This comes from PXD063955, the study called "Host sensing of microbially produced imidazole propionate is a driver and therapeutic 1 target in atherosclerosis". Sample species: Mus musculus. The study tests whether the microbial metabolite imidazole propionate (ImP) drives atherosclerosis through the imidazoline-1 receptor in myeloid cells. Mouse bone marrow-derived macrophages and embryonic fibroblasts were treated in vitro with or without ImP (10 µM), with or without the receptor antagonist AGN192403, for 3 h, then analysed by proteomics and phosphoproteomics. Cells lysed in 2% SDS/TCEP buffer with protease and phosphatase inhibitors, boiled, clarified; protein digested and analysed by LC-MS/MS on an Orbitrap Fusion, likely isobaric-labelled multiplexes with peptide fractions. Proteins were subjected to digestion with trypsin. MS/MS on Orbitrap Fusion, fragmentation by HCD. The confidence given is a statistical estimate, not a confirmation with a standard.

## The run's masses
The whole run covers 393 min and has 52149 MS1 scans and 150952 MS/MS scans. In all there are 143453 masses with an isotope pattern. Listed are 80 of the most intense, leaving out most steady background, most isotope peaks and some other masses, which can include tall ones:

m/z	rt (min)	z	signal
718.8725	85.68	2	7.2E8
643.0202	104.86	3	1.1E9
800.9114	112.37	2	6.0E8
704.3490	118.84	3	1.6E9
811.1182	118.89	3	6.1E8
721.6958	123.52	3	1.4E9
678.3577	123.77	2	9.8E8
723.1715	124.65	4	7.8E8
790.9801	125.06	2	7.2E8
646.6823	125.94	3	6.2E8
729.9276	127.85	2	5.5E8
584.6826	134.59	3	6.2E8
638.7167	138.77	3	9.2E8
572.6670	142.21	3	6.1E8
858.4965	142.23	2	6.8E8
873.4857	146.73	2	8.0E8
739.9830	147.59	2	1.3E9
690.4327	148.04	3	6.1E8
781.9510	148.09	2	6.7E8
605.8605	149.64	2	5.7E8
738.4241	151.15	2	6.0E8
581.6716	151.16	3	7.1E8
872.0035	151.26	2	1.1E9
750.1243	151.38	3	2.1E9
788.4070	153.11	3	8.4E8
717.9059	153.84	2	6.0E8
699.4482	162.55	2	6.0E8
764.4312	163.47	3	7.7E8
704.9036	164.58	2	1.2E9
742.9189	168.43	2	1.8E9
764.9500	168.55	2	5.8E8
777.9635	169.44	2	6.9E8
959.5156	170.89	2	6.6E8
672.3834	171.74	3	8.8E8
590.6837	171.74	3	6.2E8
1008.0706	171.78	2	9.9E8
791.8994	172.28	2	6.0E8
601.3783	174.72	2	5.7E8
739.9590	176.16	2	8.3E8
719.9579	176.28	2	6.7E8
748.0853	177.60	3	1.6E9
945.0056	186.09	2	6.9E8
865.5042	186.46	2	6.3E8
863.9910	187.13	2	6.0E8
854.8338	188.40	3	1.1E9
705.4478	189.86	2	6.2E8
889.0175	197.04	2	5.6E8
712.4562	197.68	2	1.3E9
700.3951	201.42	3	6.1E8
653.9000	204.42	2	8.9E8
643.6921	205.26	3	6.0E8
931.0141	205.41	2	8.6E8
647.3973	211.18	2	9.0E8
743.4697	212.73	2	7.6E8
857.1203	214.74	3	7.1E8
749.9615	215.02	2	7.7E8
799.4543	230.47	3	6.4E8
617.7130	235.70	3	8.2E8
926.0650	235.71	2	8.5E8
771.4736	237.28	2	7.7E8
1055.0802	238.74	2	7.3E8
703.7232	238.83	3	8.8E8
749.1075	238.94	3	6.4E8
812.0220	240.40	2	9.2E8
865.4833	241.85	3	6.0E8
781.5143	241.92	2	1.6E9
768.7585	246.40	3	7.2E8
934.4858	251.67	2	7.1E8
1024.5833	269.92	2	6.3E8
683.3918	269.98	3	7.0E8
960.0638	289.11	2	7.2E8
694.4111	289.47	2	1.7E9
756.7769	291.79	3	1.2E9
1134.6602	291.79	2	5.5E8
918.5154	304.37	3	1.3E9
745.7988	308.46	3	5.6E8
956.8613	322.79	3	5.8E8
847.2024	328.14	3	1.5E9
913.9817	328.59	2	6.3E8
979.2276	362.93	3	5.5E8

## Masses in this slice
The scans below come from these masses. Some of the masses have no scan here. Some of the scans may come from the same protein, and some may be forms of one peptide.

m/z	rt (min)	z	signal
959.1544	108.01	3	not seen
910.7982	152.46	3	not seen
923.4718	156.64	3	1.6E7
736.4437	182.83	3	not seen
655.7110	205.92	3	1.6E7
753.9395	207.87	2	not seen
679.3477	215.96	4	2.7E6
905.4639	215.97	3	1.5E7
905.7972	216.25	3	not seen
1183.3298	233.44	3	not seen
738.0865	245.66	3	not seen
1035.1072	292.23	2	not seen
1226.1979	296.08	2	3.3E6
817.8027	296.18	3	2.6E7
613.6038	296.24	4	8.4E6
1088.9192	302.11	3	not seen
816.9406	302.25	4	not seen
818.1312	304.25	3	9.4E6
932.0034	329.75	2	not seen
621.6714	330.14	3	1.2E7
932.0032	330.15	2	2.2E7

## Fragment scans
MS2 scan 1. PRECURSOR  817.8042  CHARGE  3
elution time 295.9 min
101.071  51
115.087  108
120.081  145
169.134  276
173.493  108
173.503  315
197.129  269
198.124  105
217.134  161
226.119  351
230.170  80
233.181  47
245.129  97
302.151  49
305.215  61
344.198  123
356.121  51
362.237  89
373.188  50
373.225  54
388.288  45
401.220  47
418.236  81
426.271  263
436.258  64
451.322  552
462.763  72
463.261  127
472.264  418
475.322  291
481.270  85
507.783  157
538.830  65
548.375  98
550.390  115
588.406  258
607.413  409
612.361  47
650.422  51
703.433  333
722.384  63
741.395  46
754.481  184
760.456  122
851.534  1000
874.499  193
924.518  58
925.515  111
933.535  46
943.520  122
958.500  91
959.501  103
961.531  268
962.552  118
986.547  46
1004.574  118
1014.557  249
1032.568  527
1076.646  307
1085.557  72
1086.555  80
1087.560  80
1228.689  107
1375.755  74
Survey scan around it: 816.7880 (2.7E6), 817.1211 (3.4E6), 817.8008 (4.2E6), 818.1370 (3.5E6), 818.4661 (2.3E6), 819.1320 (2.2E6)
Possible sequences:
- [TMTpro]-GILDGNSAPVFPQPFGVK[TMTpro], 0.99
From: ADP-ribosylhydrolase ARH1 (Adprh, P54923)
Peak identities: 101.071 is Q immonium | 120.081 is F immonium | 169.134 is PV-28 internal | 197.129 is PV internal | 198.124 is PQ-28 internal | 217.134 is FP-28 internal | 226.119 is PQ internal | 245.129 is FP internal | 302.151 is PFG internal | 305.215 is tag ion | 344.198 is PVF internal | 362.237 is b1 | 373.188 is FPQ internal | 401.220 is PFGV internal | 426.271 is y5^2 | 451.322 is y1 | 475.322 is b2 | 538.830 is y7^2 | 550.390 is y2 | 588.406 is b3 | 607.413 is y3 | 612.361 is y8^2 | 703.433 is b4 | 754.481 is y4 | 760.456 is b5 | 851.534 is y5 | 874.499 is b6 | 933.535 is a7 | 943.520 is b7-18 | 961.531 is b7 | 1004.574 is a8 | 1014.557 is b8-18 | 1032.568 is b8 | 1076.646 is y7 | 1228.689 is b10 | 1375.755 is b11

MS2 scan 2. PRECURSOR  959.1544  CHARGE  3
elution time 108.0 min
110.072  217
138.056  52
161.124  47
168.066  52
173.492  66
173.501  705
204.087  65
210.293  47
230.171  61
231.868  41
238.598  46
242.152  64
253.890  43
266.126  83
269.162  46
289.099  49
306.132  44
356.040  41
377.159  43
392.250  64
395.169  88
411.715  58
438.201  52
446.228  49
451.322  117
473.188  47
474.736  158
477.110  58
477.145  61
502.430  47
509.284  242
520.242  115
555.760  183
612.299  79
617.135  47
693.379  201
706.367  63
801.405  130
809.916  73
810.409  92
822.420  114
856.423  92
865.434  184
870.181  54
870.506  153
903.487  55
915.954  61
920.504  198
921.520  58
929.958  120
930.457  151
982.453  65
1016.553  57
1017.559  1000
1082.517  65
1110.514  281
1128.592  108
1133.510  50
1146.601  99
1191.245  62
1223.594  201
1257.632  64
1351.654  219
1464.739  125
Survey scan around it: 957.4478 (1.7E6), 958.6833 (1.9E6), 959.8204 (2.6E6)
Possible sequences:
- [TMTpro]-SVSDEC[Carbamidomethyl]GALQIHQEPPNEEK[TMTpro], 0.99
From: Probable ATP-dependent RNA helicase DDX52 (Ddx52, Q8K301)
Peak identities: 110.072 is H immonium | 242.152 is LQ internal | 266.126 is HQ internal | 289.099 is C[Carbamidomethyl]GA internal | 377.159 is HQE-18 internal | 392.250 is b1 | 395.169 is HQE internal | 438.201 is EPPN internal | 451.322 is y1 | 509.284 is y6^2 | 693.379 is b4 | 706.367 is y9^2 | 801.405 is b12^2 | 822.420 is b5 | 856.423 is b13-18^2 | 865.434 is b13^2 | 903.487 is y5-17 | 920.504 is y5 | 929.958 is b14^2 | 930.457 is b14^2 M+1 | 982.453 is b6 | 1017.559 is y6 | 1082.517 is a8 | 1110.514 is b8 | 1128.592 is y7-18 | 1146.601 is y7 | 1223.594 is b9 | 1257.632 is y8-17 | 1351.654 is b10 | 1464.739 is b11

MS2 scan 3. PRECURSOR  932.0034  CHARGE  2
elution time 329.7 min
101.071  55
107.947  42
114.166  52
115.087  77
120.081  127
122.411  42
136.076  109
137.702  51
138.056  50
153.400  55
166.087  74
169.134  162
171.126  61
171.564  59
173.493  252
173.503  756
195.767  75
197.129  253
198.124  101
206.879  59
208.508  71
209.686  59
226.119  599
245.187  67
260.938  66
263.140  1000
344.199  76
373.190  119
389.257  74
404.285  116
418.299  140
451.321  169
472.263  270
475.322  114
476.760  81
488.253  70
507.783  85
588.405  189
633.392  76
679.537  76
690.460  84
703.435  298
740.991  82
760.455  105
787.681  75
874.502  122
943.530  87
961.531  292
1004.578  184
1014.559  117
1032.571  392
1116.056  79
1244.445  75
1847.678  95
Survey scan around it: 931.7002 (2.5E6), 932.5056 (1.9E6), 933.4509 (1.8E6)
Against scan 1, the neutral mass is about 588.40 Da lighter. The peaks in common include that scan's b2, b3, b4, b5, b6, b7 and b8. Shifted by that mass: scan 1's y4 to 166.087 (y1 here), y5 to 263.140 (y2 here), y7 to 488.253 (y4 here).
Possible sequences:
- [TMTpro]-GILDGNSAPVFPQPF, 0.98
From: ADP-ribosylhydrolase ARH1 (Adprh, P54923)
Peak identities: 101.071 is Q immonium | 120.081 is F immonium | 166.087 is y1 | 263.140 is y2 | 344.199 is PVF internal | 373.190 is y3-18 | 475.322 is b2 | 488.253 is y4 | 588.405 is b3 | 703.435 is b4 | 760.455 is b5 | 874.502 is b6 | 943.530 is b7-18 | 961.531 is b7 | 1004.578 is a8 | 1014.559 is b8-18 | 1032.571 is b8

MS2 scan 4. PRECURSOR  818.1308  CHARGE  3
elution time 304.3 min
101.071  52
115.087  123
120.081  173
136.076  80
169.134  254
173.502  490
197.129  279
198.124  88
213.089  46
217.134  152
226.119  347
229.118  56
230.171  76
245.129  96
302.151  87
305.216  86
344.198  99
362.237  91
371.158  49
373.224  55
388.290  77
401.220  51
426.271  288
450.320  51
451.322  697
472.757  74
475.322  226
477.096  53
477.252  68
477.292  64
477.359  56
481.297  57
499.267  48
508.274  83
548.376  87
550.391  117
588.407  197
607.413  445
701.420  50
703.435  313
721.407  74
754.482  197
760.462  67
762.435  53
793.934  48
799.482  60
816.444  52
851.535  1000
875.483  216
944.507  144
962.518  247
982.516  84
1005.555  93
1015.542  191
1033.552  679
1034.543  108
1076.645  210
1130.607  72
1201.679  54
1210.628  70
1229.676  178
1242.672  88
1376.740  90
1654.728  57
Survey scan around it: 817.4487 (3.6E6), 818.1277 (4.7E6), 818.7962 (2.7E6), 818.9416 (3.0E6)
Against scan 1, this peptide measures about 0.98 Da heavier. Recurring here: that scan's b5, y1, y2, y3, y4, y5, y5^2 and y7. Moved by the same mass: scan 1's b6 to 875.483, b7 to 962.518, b8 to 1033.552, b10 to 1229.676, b11 to 1376.740.
Possible sequences:
- [TMTpro]-GILDGN[Deamidated]SAPVFPQPFGVK[TMTpro], 0.99
From: ADP-ribosylhydrolase ARH1 (Adprh, P54923)
Peak identities: 101.071 is Q immonium | 120.081 is F immonium | 169.134 is PV-28 internal | 197.129 is PV internal | 198.124 is PQ-28 internal | 217.134 is FP-28 internal | 226.119 is PQ internal | 229.118 is LD internal | 245.129 is FP internal | 302.151 is PFG internal | 305.216 is tag ion | 344.198 is PVF internal | 362.237 is b1 | 371.158 is N[Deamidated]SAP internal | 401.220 is PFGV internal | 426.271 is y5^2 | 451.322 is y1 | 475.322 is b2 | 550.391 is y2 | 588.407 is b3 | 607.413 is y3 | 703.435 is b4 | 754.482 is y4 | 760.462 is b5 | 851.535 is y5 | 875.483 is b6 | 944.507 is b7-18 | 962.518 is b7 | 1005.555 is a8 | 1015.542 is b8-18 | 1033.552 is b8 | 1076.645 is y7 | 1130.607 is b9 | 1201.679 is a10 | 1229.676 is b10 | 1376.740 is b11

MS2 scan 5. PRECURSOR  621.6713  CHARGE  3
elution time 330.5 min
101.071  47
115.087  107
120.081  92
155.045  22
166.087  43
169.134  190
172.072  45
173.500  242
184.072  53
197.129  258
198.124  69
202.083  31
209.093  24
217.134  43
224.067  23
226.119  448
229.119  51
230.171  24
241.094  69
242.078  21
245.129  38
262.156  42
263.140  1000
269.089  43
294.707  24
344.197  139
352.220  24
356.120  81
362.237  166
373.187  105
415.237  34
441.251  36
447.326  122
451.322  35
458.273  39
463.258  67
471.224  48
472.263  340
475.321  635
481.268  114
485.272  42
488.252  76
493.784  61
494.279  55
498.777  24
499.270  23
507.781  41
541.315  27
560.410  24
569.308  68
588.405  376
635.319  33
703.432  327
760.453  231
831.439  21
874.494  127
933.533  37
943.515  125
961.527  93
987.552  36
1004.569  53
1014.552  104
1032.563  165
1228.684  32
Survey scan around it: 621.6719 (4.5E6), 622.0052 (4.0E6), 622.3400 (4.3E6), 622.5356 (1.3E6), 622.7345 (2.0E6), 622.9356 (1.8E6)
Same neutral mass as scan 3, in a different charge state. Shared peaks include scan 3's b4, b5, b6, b7, b8, y1, y2 and y4.
Possible sequences:
- [TMTpro]-GILDGNSAPVFPQPF, 0.99
From: ADP-ribosylhydrolase ARH1 (Adprh, P54923)
Peak identities: 101.071 is Q immonium | 120.081 is F immonium | 166.087 is y1 | 169.134 is PV-28 internal | 172.072 is GN internal | 184.072 is NS-18 internal | 197.129 is PV internal | 198.124 is PQ-28 internal | 202.083 is NS internal | 226.119 is PQ internal | 229.119 is LD internal | 245.129 is y2-18 | 263.140 is y2 | 344.197 is PVF internal | 362.237 is b1 | 373.187 is y3-18 | 415.237 is APVF internal | 441.251 is PVFP internal | 447.326 is a2 | 471.224 is y4-17 | 475.321 is b2 | 488.252 is y4 | 560.410 is a3 | 569.308 is PVFPQ internal | 588.405 is b3 | 635.319 is y5 | 703.432 is b4 | 760.453 is b5 | 831.439 is y7 | 874.494 is b6 | 933.533 is a7 | 943.515 is b7-18 | 961.527 is b7 | 1004.569 is a8 | 1014.552 is b8-18 | 1032.563 is b8 | 1228.684 is b10

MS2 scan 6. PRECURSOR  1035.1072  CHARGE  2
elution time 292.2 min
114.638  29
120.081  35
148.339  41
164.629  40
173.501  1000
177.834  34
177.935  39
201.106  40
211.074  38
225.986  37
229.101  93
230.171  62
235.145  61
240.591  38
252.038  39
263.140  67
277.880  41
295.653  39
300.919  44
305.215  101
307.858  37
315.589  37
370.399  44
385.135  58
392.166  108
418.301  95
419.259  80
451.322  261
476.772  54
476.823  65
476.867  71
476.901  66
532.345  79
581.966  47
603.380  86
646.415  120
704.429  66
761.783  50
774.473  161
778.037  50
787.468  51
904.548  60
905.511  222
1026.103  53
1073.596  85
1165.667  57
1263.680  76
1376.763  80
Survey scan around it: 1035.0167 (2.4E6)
Possible sequences:
- [TMTpro]-NLATTVTEEILEK[TMTpro], 0.99
From: Heterogeneous nuclear ribonucleoprotein Q (Hnrnpr, Q8VHM5)
Peak identities: 305.215 is tag ion | 419.259 is b1 | 451.322 is y1 | 532.345 is b2 | 603.380 is b3 | 704.429 is b4 | 787.468 is b5-18 | 904.548 is b6 | 1026.103 is precursor-18^2 | 1165.667 is y7 | 1263.680 is b9 | 1376.763 is b10

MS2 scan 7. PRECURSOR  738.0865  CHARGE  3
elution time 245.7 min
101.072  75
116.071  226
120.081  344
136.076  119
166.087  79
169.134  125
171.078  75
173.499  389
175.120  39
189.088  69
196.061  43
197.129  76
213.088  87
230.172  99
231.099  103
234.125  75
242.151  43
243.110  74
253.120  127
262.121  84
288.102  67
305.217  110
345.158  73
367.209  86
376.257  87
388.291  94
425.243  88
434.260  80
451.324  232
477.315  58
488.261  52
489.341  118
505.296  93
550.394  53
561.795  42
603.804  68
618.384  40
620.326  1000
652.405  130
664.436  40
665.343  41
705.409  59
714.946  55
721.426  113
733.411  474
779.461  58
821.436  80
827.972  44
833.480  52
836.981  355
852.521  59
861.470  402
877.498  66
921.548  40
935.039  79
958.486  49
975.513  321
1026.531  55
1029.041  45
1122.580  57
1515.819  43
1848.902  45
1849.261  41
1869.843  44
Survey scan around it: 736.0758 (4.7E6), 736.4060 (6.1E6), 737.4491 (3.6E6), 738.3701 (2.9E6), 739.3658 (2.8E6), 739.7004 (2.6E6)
Possible sequences:
- [TMTpro]-ALYSLGSK[TMTpro]EDPVLDP, 0.99
From: ADP-ribosylhydrolase ARH1 (Adprh, P54923)
Peak identities: 116.071 is y1 | 136.076 is Y immonium | 213.088 is y2-18 | 231.099 is y2 | 305.217 is tag ion | 376.257 is b1 | 425.243 is y4-18 | 489.341 is b2 | 652.405 is b3 | 714.946 is b8^2 | 721.426 is b4-18 | 779.461 is b9^2 | 827.972 is b10-18^2 | 836.981 is b10^2 | 852.521 is b5 | 935.039 is b12^2

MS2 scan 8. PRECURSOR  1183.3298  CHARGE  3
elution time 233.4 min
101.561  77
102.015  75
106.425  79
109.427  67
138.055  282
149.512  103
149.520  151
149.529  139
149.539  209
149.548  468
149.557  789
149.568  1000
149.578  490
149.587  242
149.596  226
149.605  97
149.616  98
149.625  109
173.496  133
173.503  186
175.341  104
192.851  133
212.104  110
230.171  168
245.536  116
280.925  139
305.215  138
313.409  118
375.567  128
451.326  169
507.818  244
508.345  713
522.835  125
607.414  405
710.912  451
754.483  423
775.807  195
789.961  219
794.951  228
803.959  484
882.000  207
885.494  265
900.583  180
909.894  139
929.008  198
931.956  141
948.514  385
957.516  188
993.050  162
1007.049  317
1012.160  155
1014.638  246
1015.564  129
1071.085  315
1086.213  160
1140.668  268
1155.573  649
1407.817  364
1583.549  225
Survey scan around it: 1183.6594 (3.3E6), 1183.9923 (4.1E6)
Possible sequences:
- [TMTpro]-K[TMTpro]YGGPPPDSVYSGVQPGIGTEVFVGK[TMTpro], 0.99
From: Heterogeneous nuclear ribonucleoprotein Q (Hnrnpr, Q8VHM5)
Peak identities: 212.104 is GGP internal | 305.215 is tag ion | 451.326 is y1 | 507.818 is b4^2 | 508.345 is y2 | 607.414 is y3 | 710.912 is b8^2 | 754.483 is y4 | 794.951 is b10-18^2 | 803.959 is b10^2 | 885.494 is b11^2 | 900.583 is b2 | 929.008 is b12^2 | 948.514 is b13-18^2 | 957.516 is b13^2 | 1007.049 is b14^2 | 1014.638 is b4 | 1071.085 is b15^2 | 1140.668 is y8 | 1407.817 is y11

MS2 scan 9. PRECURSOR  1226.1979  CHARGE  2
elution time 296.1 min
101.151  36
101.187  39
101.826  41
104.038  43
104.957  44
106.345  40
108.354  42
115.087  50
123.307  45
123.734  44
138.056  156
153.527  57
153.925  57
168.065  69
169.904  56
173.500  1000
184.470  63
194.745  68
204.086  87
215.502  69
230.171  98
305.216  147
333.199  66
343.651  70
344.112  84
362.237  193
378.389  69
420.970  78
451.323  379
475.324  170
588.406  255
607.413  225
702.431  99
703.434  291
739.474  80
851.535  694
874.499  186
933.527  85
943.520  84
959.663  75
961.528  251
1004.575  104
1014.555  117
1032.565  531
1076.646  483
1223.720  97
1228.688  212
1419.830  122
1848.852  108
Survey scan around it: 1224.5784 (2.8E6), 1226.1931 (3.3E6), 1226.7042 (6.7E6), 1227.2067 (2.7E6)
The same neutral mass as scan 1, in a different charge state and at about the same time. The peaks in common include scan 1's b6, b7, b8, b10, y1, y3, y5 and y7.
Possible sequences:
- [TMTpro]-GILDGNSAPVFPQPFGVK[TMTpro], 0.99
From: ADP-ribosylhydrolase ARH1 (Adprh, P54923)
Peak identities: 305.216 is tag ion | 362.237 is b1 | 451.323 is y1 | 475.324 is b2 | 588.406 is b3 | 607.413 is y3 | 703.434 is b4 | 851.535 is y5 | 874.499 is b6 | 943.520 is b7-18 | 961.528 is b7 | 1004.575 is a8 | 1014.555 is b8-18 | 1032.565 is b8 | 1076.646 is y7 | 1223.720 is y8 | 1228.688 is b10 | 1419.830 is y10

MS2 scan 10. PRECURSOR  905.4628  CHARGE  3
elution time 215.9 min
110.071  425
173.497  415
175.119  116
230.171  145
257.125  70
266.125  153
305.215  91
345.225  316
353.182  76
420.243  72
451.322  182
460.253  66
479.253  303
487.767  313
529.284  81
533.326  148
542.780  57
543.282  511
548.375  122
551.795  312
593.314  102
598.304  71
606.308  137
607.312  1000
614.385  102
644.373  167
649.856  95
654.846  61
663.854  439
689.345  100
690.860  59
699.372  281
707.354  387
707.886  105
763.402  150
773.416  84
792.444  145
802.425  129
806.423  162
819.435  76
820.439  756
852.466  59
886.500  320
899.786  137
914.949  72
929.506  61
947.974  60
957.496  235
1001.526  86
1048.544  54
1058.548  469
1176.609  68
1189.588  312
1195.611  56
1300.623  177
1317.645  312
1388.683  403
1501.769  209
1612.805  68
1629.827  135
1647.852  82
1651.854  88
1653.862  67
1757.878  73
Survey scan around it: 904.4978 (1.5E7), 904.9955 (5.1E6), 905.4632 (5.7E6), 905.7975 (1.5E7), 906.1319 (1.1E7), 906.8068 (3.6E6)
Possible sequences:
- [TMTpro]-DGETIHQQLAQMGDLEAIDVAR, 0.99
From: ADP-ribosylhydrolase ARH1 (Adprh, P54923)
Peak identities: 110.071 is H immonium | 175.119 is y1 | 257.125 is QQ internal | 266.125 is HQ internal | 305.215 is tag ion | 345.225 is y3 | 420.243 is b1 | 460.253 is y4 | 479.253 is b6^2 | 543.282 is b7^2 | 598.304 is b8-18^2 | 606.308 is b3 | 607.312 is b8^2 | 644.373 is y6 | 654.846 is b9-18^2 | 663.854 is b9^2 | 689.345 is b4-18 | 690.860 is b10-17^2 | 699.372 is b10^2 | 707.354 is b4 | 763.402 is b11^2 | 773.416 is y7 | 792.444 is a5 | 802.425 is b5-18 | 820.439 is b5 | 886.500 is y8 | 899.786 is precursor-17^3 | 914.949 is b14^2 | 929.506 is a6 | 947.974 is y17^2 | 957.496 is b6 | 1001.526 is y9 | 1058.548 is y10 | 1189.588 is y11 | 1195.611 is b8-18 | 1300.623 is y12-17 | 1317.645 is y12 | 1388.683 is y13 | 1501.769 is y14 | 1612.805 is y15-17 | 1629.827 is y15 | 1757.878 is y16

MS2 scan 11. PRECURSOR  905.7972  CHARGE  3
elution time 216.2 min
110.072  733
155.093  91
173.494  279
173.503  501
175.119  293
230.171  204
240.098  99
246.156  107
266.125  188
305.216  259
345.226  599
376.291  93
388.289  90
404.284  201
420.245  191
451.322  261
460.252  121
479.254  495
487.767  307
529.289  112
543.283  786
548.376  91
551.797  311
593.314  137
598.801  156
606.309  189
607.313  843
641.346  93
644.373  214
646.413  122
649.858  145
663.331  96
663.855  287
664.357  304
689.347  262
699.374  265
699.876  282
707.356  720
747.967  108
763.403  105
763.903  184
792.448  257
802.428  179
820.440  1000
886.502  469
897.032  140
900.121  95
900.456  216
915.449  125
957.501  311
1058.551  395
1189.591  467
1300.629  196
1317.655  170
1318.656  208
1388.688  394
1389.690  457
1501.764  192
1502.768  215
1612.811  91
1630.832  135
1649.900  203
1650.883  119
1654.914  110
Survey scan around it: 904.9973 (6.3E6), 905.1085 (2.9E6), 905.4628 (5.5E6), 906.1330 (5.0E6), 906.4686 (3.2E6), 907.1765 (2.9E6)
Possible sequences:
- [TMTpro]-DGETIHQQLAQMGDLEAIDVAR as its M+1 isotope, 0.90
From: ADP-ribosylhydrolase ARH1 (Adprh, P54923)
Peak identities: 110.072 is H immonium | 175.119 is y1 | 246.156 is y2 | 266.125 is HQ internal | 305.216 is tag ion | 345.226 is y3 | 420.245 is b1 | 460.252 is y4 | 479.254 is b6^2 | 543.283 is b7^2 | 598.801 is b8-17^2 | 606.309 is b3 | 607.313 is b8^2 | 644.373 is y6 | 663.855 is b9^2 | 664.357 is b9^2 M+1 | 689.347 is b4-18 | 699.374 is b10^2 | 699.876 is b10^2 M+1 | 707.356 is b4 | 763.403 is b11^2 | 763.903 is b11^2 M+1 | 792.448 is a5 | 802.428 is b5-18 | 820.440 is b5 | 886.502 is y8 | 957.501 is b6 | 1058.551 is y10 | 1189.591 is y11 | 1300.629 is y12-17 | 1317.655 is y12 | 1318.656 is y12 M+1 | 1388.688 is y13 | 1389.690 is y13 M+1 | 1501.764 is y14 | 1502.768 is y14 M+1 | 1612.811 is y15-17

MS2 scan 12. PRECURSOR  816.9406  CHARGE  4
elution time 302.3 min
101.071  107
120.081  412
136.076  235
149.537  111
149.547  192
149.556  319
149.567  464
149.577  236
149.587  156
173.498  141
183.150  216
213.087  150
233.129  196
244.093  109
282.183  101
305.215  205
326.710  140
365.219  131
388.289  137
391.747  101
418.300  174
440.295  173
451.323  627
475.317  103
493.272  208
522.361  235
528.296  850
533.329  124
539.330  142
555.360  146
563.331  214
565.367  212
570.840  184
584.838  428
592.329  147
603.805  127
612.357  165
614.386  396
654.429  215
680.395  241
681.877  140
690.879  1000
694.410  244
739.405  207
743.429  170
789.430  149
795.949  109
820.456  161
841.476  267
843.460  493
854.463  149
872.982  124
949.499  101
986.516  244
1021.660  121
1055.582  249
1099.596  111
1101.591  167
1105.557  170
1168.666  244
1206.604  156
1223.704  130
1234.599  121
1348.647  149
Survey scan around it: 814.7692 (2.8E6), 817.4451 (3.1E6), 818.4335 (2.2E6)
Possible sequences:
- [TMTpro]-IHVQGTDLPDPIATFQQLDQEYK[TMTpro], 0.99
From: Probable ATP-dependent RNA helicase DDX52 (Ddx52, Q8K301)
Peak identities: 101.071 is Q immonium | 120.081 is F immonium | 136.076 is Y immonium | 213.087 is PD internal | 244.093 is DQ internal | 282.183 is PIA internal | 305.215 is tag ion | 391.747 is b4^2 | 418.300 is b1 | 451.323 is y1 | 528.296 is b7^2 | 555.360 is b2 | 584.838 is b8^2 | 614.386 is y2 | 654.429 is b3 | 681.877 is b10-18^2 | 690.879 is b10^2 | 739.405 is b11^2 | 743.429 is y3 | 795.949 is b12^2 | 854.463 is y4-17 | 872.982 is b14-18^2 | 986.516 is y5 | 1055.582 is b7 | 1099.596 is y6 | 1168.666 is b8

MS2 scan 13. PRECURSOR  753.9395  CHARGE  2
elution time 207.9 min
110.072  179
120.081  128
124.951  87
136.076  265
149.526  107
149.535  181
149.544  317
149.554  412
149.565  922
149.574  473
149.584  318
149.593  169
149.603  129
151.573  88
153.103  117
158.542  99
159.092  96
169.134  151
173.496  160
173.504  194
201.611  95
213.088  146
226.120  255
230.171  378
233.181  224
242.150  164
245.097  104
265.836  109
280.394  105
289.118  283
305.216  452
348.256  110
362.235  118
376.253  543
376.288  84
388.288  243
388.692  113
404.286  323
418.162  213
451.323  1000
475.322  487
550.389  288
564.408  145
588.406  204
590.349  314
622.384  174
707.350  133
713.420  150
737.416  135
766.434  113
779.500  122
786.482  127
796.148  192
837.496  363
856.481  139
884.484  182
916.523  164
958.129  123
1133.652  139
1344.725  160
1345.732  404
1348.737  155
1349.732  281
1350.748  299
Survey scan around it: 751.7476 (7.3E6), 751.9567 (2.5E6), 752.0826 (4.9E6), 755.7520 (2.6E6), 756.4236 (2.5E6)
Possible sequences:
- [TMTpro]-GLDFFGNK[TMTpro] as its M+1 isotope, 0.99
From: Probable ATP-dependent RNA helicase DDX52 (Ddx52, Q8K301)
Peak identities: 120.081 is F immonium | 305.216 is tag ion | 362.235 is b1 | 451.323 is y1 | 475.322 is b2 | 590.349 is b3 | 622.384 is y3 | 737.416 is b4 | 884.484 is b5 | 916.523 is y5

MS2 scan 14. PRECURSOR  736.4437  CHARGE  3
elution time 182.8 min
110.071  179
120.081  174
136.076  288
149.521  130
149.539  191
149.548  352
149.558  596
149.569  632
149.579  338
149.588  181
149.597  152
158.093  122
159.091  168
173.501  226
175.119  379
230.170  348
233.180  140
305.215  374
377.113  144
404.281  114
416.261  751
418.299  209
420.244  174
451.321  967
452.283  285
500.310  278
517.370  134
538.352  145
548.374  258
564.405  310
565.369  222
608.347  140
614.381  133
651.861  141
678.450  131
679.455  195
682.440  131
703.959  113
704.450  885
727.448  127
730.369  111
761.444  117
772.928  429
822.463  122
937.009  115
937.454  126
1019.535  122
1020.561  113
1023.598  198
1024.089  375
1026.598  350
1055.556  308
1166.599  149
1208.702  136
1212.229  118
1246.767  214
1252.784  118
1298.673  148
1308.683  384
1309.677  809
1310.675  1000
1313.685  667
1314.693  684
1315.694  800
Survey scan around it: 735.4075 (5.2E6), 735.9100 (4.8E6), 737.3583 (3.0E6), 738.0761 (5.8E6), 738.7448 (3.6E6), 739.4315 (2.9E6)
Possible sequences:
- [TMTpro]-K[TMTpro]FDSESLEVLK[TMTpro], 0.90
From: Probable ATP-dependent RNA helicase DDX52 (Ddx52, Q8K301)
Peak identities: 120.081 is F immonium | 305.215 is tag ion | 451.321 is y1 | 500.310 is b3^2 | 564.405 is y2 | 608.347 is b5^2 | 651.861 is b6^2 | 772.928 is b8^2 | 822.463 is b9^2 | 1208.702 is y8

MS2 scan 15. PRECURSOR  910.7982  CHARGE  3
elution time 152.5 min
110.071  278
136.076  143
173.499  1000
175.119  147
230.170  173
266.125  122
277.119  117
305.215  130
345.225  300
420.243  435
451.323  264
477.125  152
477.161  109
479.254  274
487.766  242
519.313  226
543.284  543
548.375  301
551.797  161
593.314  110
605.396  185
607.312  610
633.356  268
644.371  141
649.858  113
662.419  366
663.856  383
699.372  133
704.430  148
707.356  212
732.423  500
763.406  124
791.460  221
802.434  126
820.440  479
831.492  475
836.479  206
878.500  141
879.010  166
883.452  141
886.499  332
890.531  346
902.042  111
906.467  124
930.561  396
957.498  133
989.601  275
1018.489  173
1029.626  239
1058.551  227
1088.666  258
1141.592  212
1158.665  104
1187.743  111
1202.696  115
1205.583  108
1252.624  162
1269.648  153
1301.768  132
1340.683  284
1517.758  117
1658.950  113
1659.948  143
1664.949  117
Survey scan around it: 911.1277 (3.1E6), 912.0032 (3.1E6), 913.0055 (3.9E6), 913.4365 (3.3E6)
Compared with scan 10, this peptide measures about 16.01 Da heavier. Recurring here: scan 10's b9^2, b10^2, b11^2, y1, y3, y6, y8 and y10. Moved by the same mass: that scan's y11 to 1205.583, y14 to 1517.758.
Possible sequences:
- [TMTpro]-DGETIHQQLAQM[Oxidation]GDLEAIDVAR, 0.99
From: ADP-ribosylhydrolase ARH1 (Adprh, P54923)
Peak identities: 110.071 is H immonium | 175.119 is y1 | 305.215 is tag ion | 345.225 is y3 | 420.243 is b1 | 479.254 is b6^2 | 543.284 is b7^2 | 607.312 is b8^2 | 644.371 is y6 | 663.856 is b9^2 | 699.372 is b10^2 | 707.356 is b4 | 763.406 is b11^2 | 802.434 is b5-18 | 820.440 is b5 | 886.499 is y8 | 957.498 is b6 | 1058.551 is y10 | 1141.592 is y11-64 | 1205.583 is y11 | 1269.648 is y12-64 | 1340.683 is y13-64 | 1517.758 is y14

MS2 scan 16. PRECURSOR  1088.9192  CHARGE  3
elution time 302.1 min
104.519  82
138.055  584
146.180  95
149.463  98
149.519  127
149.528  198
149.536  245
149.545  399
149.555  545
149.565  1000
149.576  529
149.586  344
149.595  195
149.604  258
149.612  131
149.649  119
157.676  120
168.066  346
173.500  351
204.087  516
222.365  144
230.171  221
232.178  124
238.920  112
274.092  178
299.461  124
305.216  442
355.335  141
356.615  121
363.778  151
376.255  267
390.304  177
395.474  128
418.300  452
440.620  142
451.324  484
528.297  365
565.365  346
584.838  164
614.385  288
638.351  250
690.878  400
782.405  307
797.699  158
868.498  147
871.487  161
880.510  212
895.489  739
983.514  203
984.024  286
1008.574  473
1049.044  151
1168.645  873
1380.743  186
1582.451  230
Same neutral mass as scan 12, in a different charge state and at about the same time. The peaks in common include scan 12's b1, b7^2, b8^2, b10^2, y1 and y2.
Possible sequences:
- [TMTpro]-IHVQGTDLPDPIATFQQLDQEYK[TMTpro], 0.90
From: Probable ATP-dependent RNA helicase DDX52 (Ddx52, Q8K301)
Peak identities: 305.216 is tag ion | 390.304 is a1 | 418.300 is b1 | 451.324 is y1 | 528.297 is b7^2 | 584.838 is b8^2 | 614.385 is y2 | 690.878 is b10^2 | 871.487 is y4 | 1049.044 is y15^2 | 1380.743 is b10
Apparently also in the isolation window: [TMTpro]-AFDSGIIPMEFVNK[TMTpro], 2+, precursor 1088.60. Ions: 565.365 is y2 | 638.351 is b3 | 782.405 is b5 | 895.489 is b6 | 1008.574 is b7 | 1168.645 is y7

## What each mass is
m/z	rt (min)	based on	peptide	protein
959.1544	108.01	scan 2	[TMTpro]-SVSDEC[Carbamidomethyl]GALQIHQEPPNEEK[TMTpro]	Ddx52
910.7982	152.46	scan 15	[TMTpro]-DGETIHQQLAQM[Oxidation]GDLEAIDVAR	Adprh
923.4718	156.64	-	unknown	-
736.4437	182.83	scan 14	[TMTpro]-K[TMTpro]FDSESLEVLK[TMTpro]	Ddx52
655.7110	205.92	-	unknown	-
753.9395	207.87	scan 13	[TMTpro]-GLDFFGNK[TMTpro] as its M+1 isotope	Ddx52
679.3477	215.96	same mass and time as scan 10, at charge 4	[TMTpro]-DGETIHQQLAQMGDLEAIDVAR	Adprh
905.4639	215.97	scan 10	[TMTpro]-DGETIHQQLAQMGDLEAIDVAR	Adprh
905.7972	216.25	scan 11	[TMTpro]-DGETIHQQLAQMGDLEAIDVAR as its M+1 isotope	Adprh
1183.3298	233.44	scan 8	[TMTpro]-K[TMTpro]YGGPPPDSVYSGVQPGIGTEVFVGK[TMTpro]	Hnrnpr
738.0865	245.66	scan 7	[TMTpro]-ALYSLGSK[TMTpro]EDPVLDP	Adprh
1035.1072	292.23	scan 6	[TMTpro]-NLATTVTEEILEK[TMTpro]	Hnrnpr
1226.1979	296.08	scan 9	[TMTpro]-GILDGNSAPVFPQPFGVK[TMTpro]	Adprh
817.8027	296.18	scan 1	[TMTpro]-GILDGNSAPVFPQPFGVK[TMTpro]	Adprh
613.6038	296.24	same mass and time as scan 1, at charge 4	[TMTpro]-GILDGNSAPVFPQPFGVK[TMTpro]	Adprh
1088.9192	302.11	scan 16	[TMTpro]-IHVQGTDLPDPIATFQQLDQEYK[TMTpro]	Ddx52
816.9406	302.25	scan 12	[TMTpro]-IHVQGTDLPDPIATFQQLDQEYK[TMTpro]	Ddx52
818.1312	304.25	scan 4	[TMTpro]-GILDGN[Deamidated]SAPVFPQPFGVK[TMTpro]	Adprh
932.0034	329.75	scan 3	[TMTpro]-GILDGNSAPVFPQPF	Adprh
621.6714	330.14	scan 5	[TMTpro]-GILDGNSAPVFPQPF	Adprh
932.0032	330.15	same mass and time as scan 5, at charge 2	[TMTpro]-GILDGNSAPVFPQPF	Adprh

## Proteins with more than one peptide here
- Scans 1, 3, 4, 5, 7, 9, 10, 11 and 15: 4 peptides of ADP-ribosylhydrolase ARH1 (Adprh, P54923). These scans cover residues 34-55, 240-257 and 348-362 of its 362 residues.
- Scans 2, 12, 13, 14 and 16: 4 peptides of Probable ATP-dependent RNA helicase DDX52 (Ddx52, Q8K301). These scans cover residues 34-52, 54-73 and 150-172 of its 598 residues.
- Scans 6 and 8: 2 peptides of Heterogeneous nuclear ribonucleoprotein Q (Hnrnpr, Q8VHM5). These scans cover residues 146-171 and 347-359 of its 632 residues.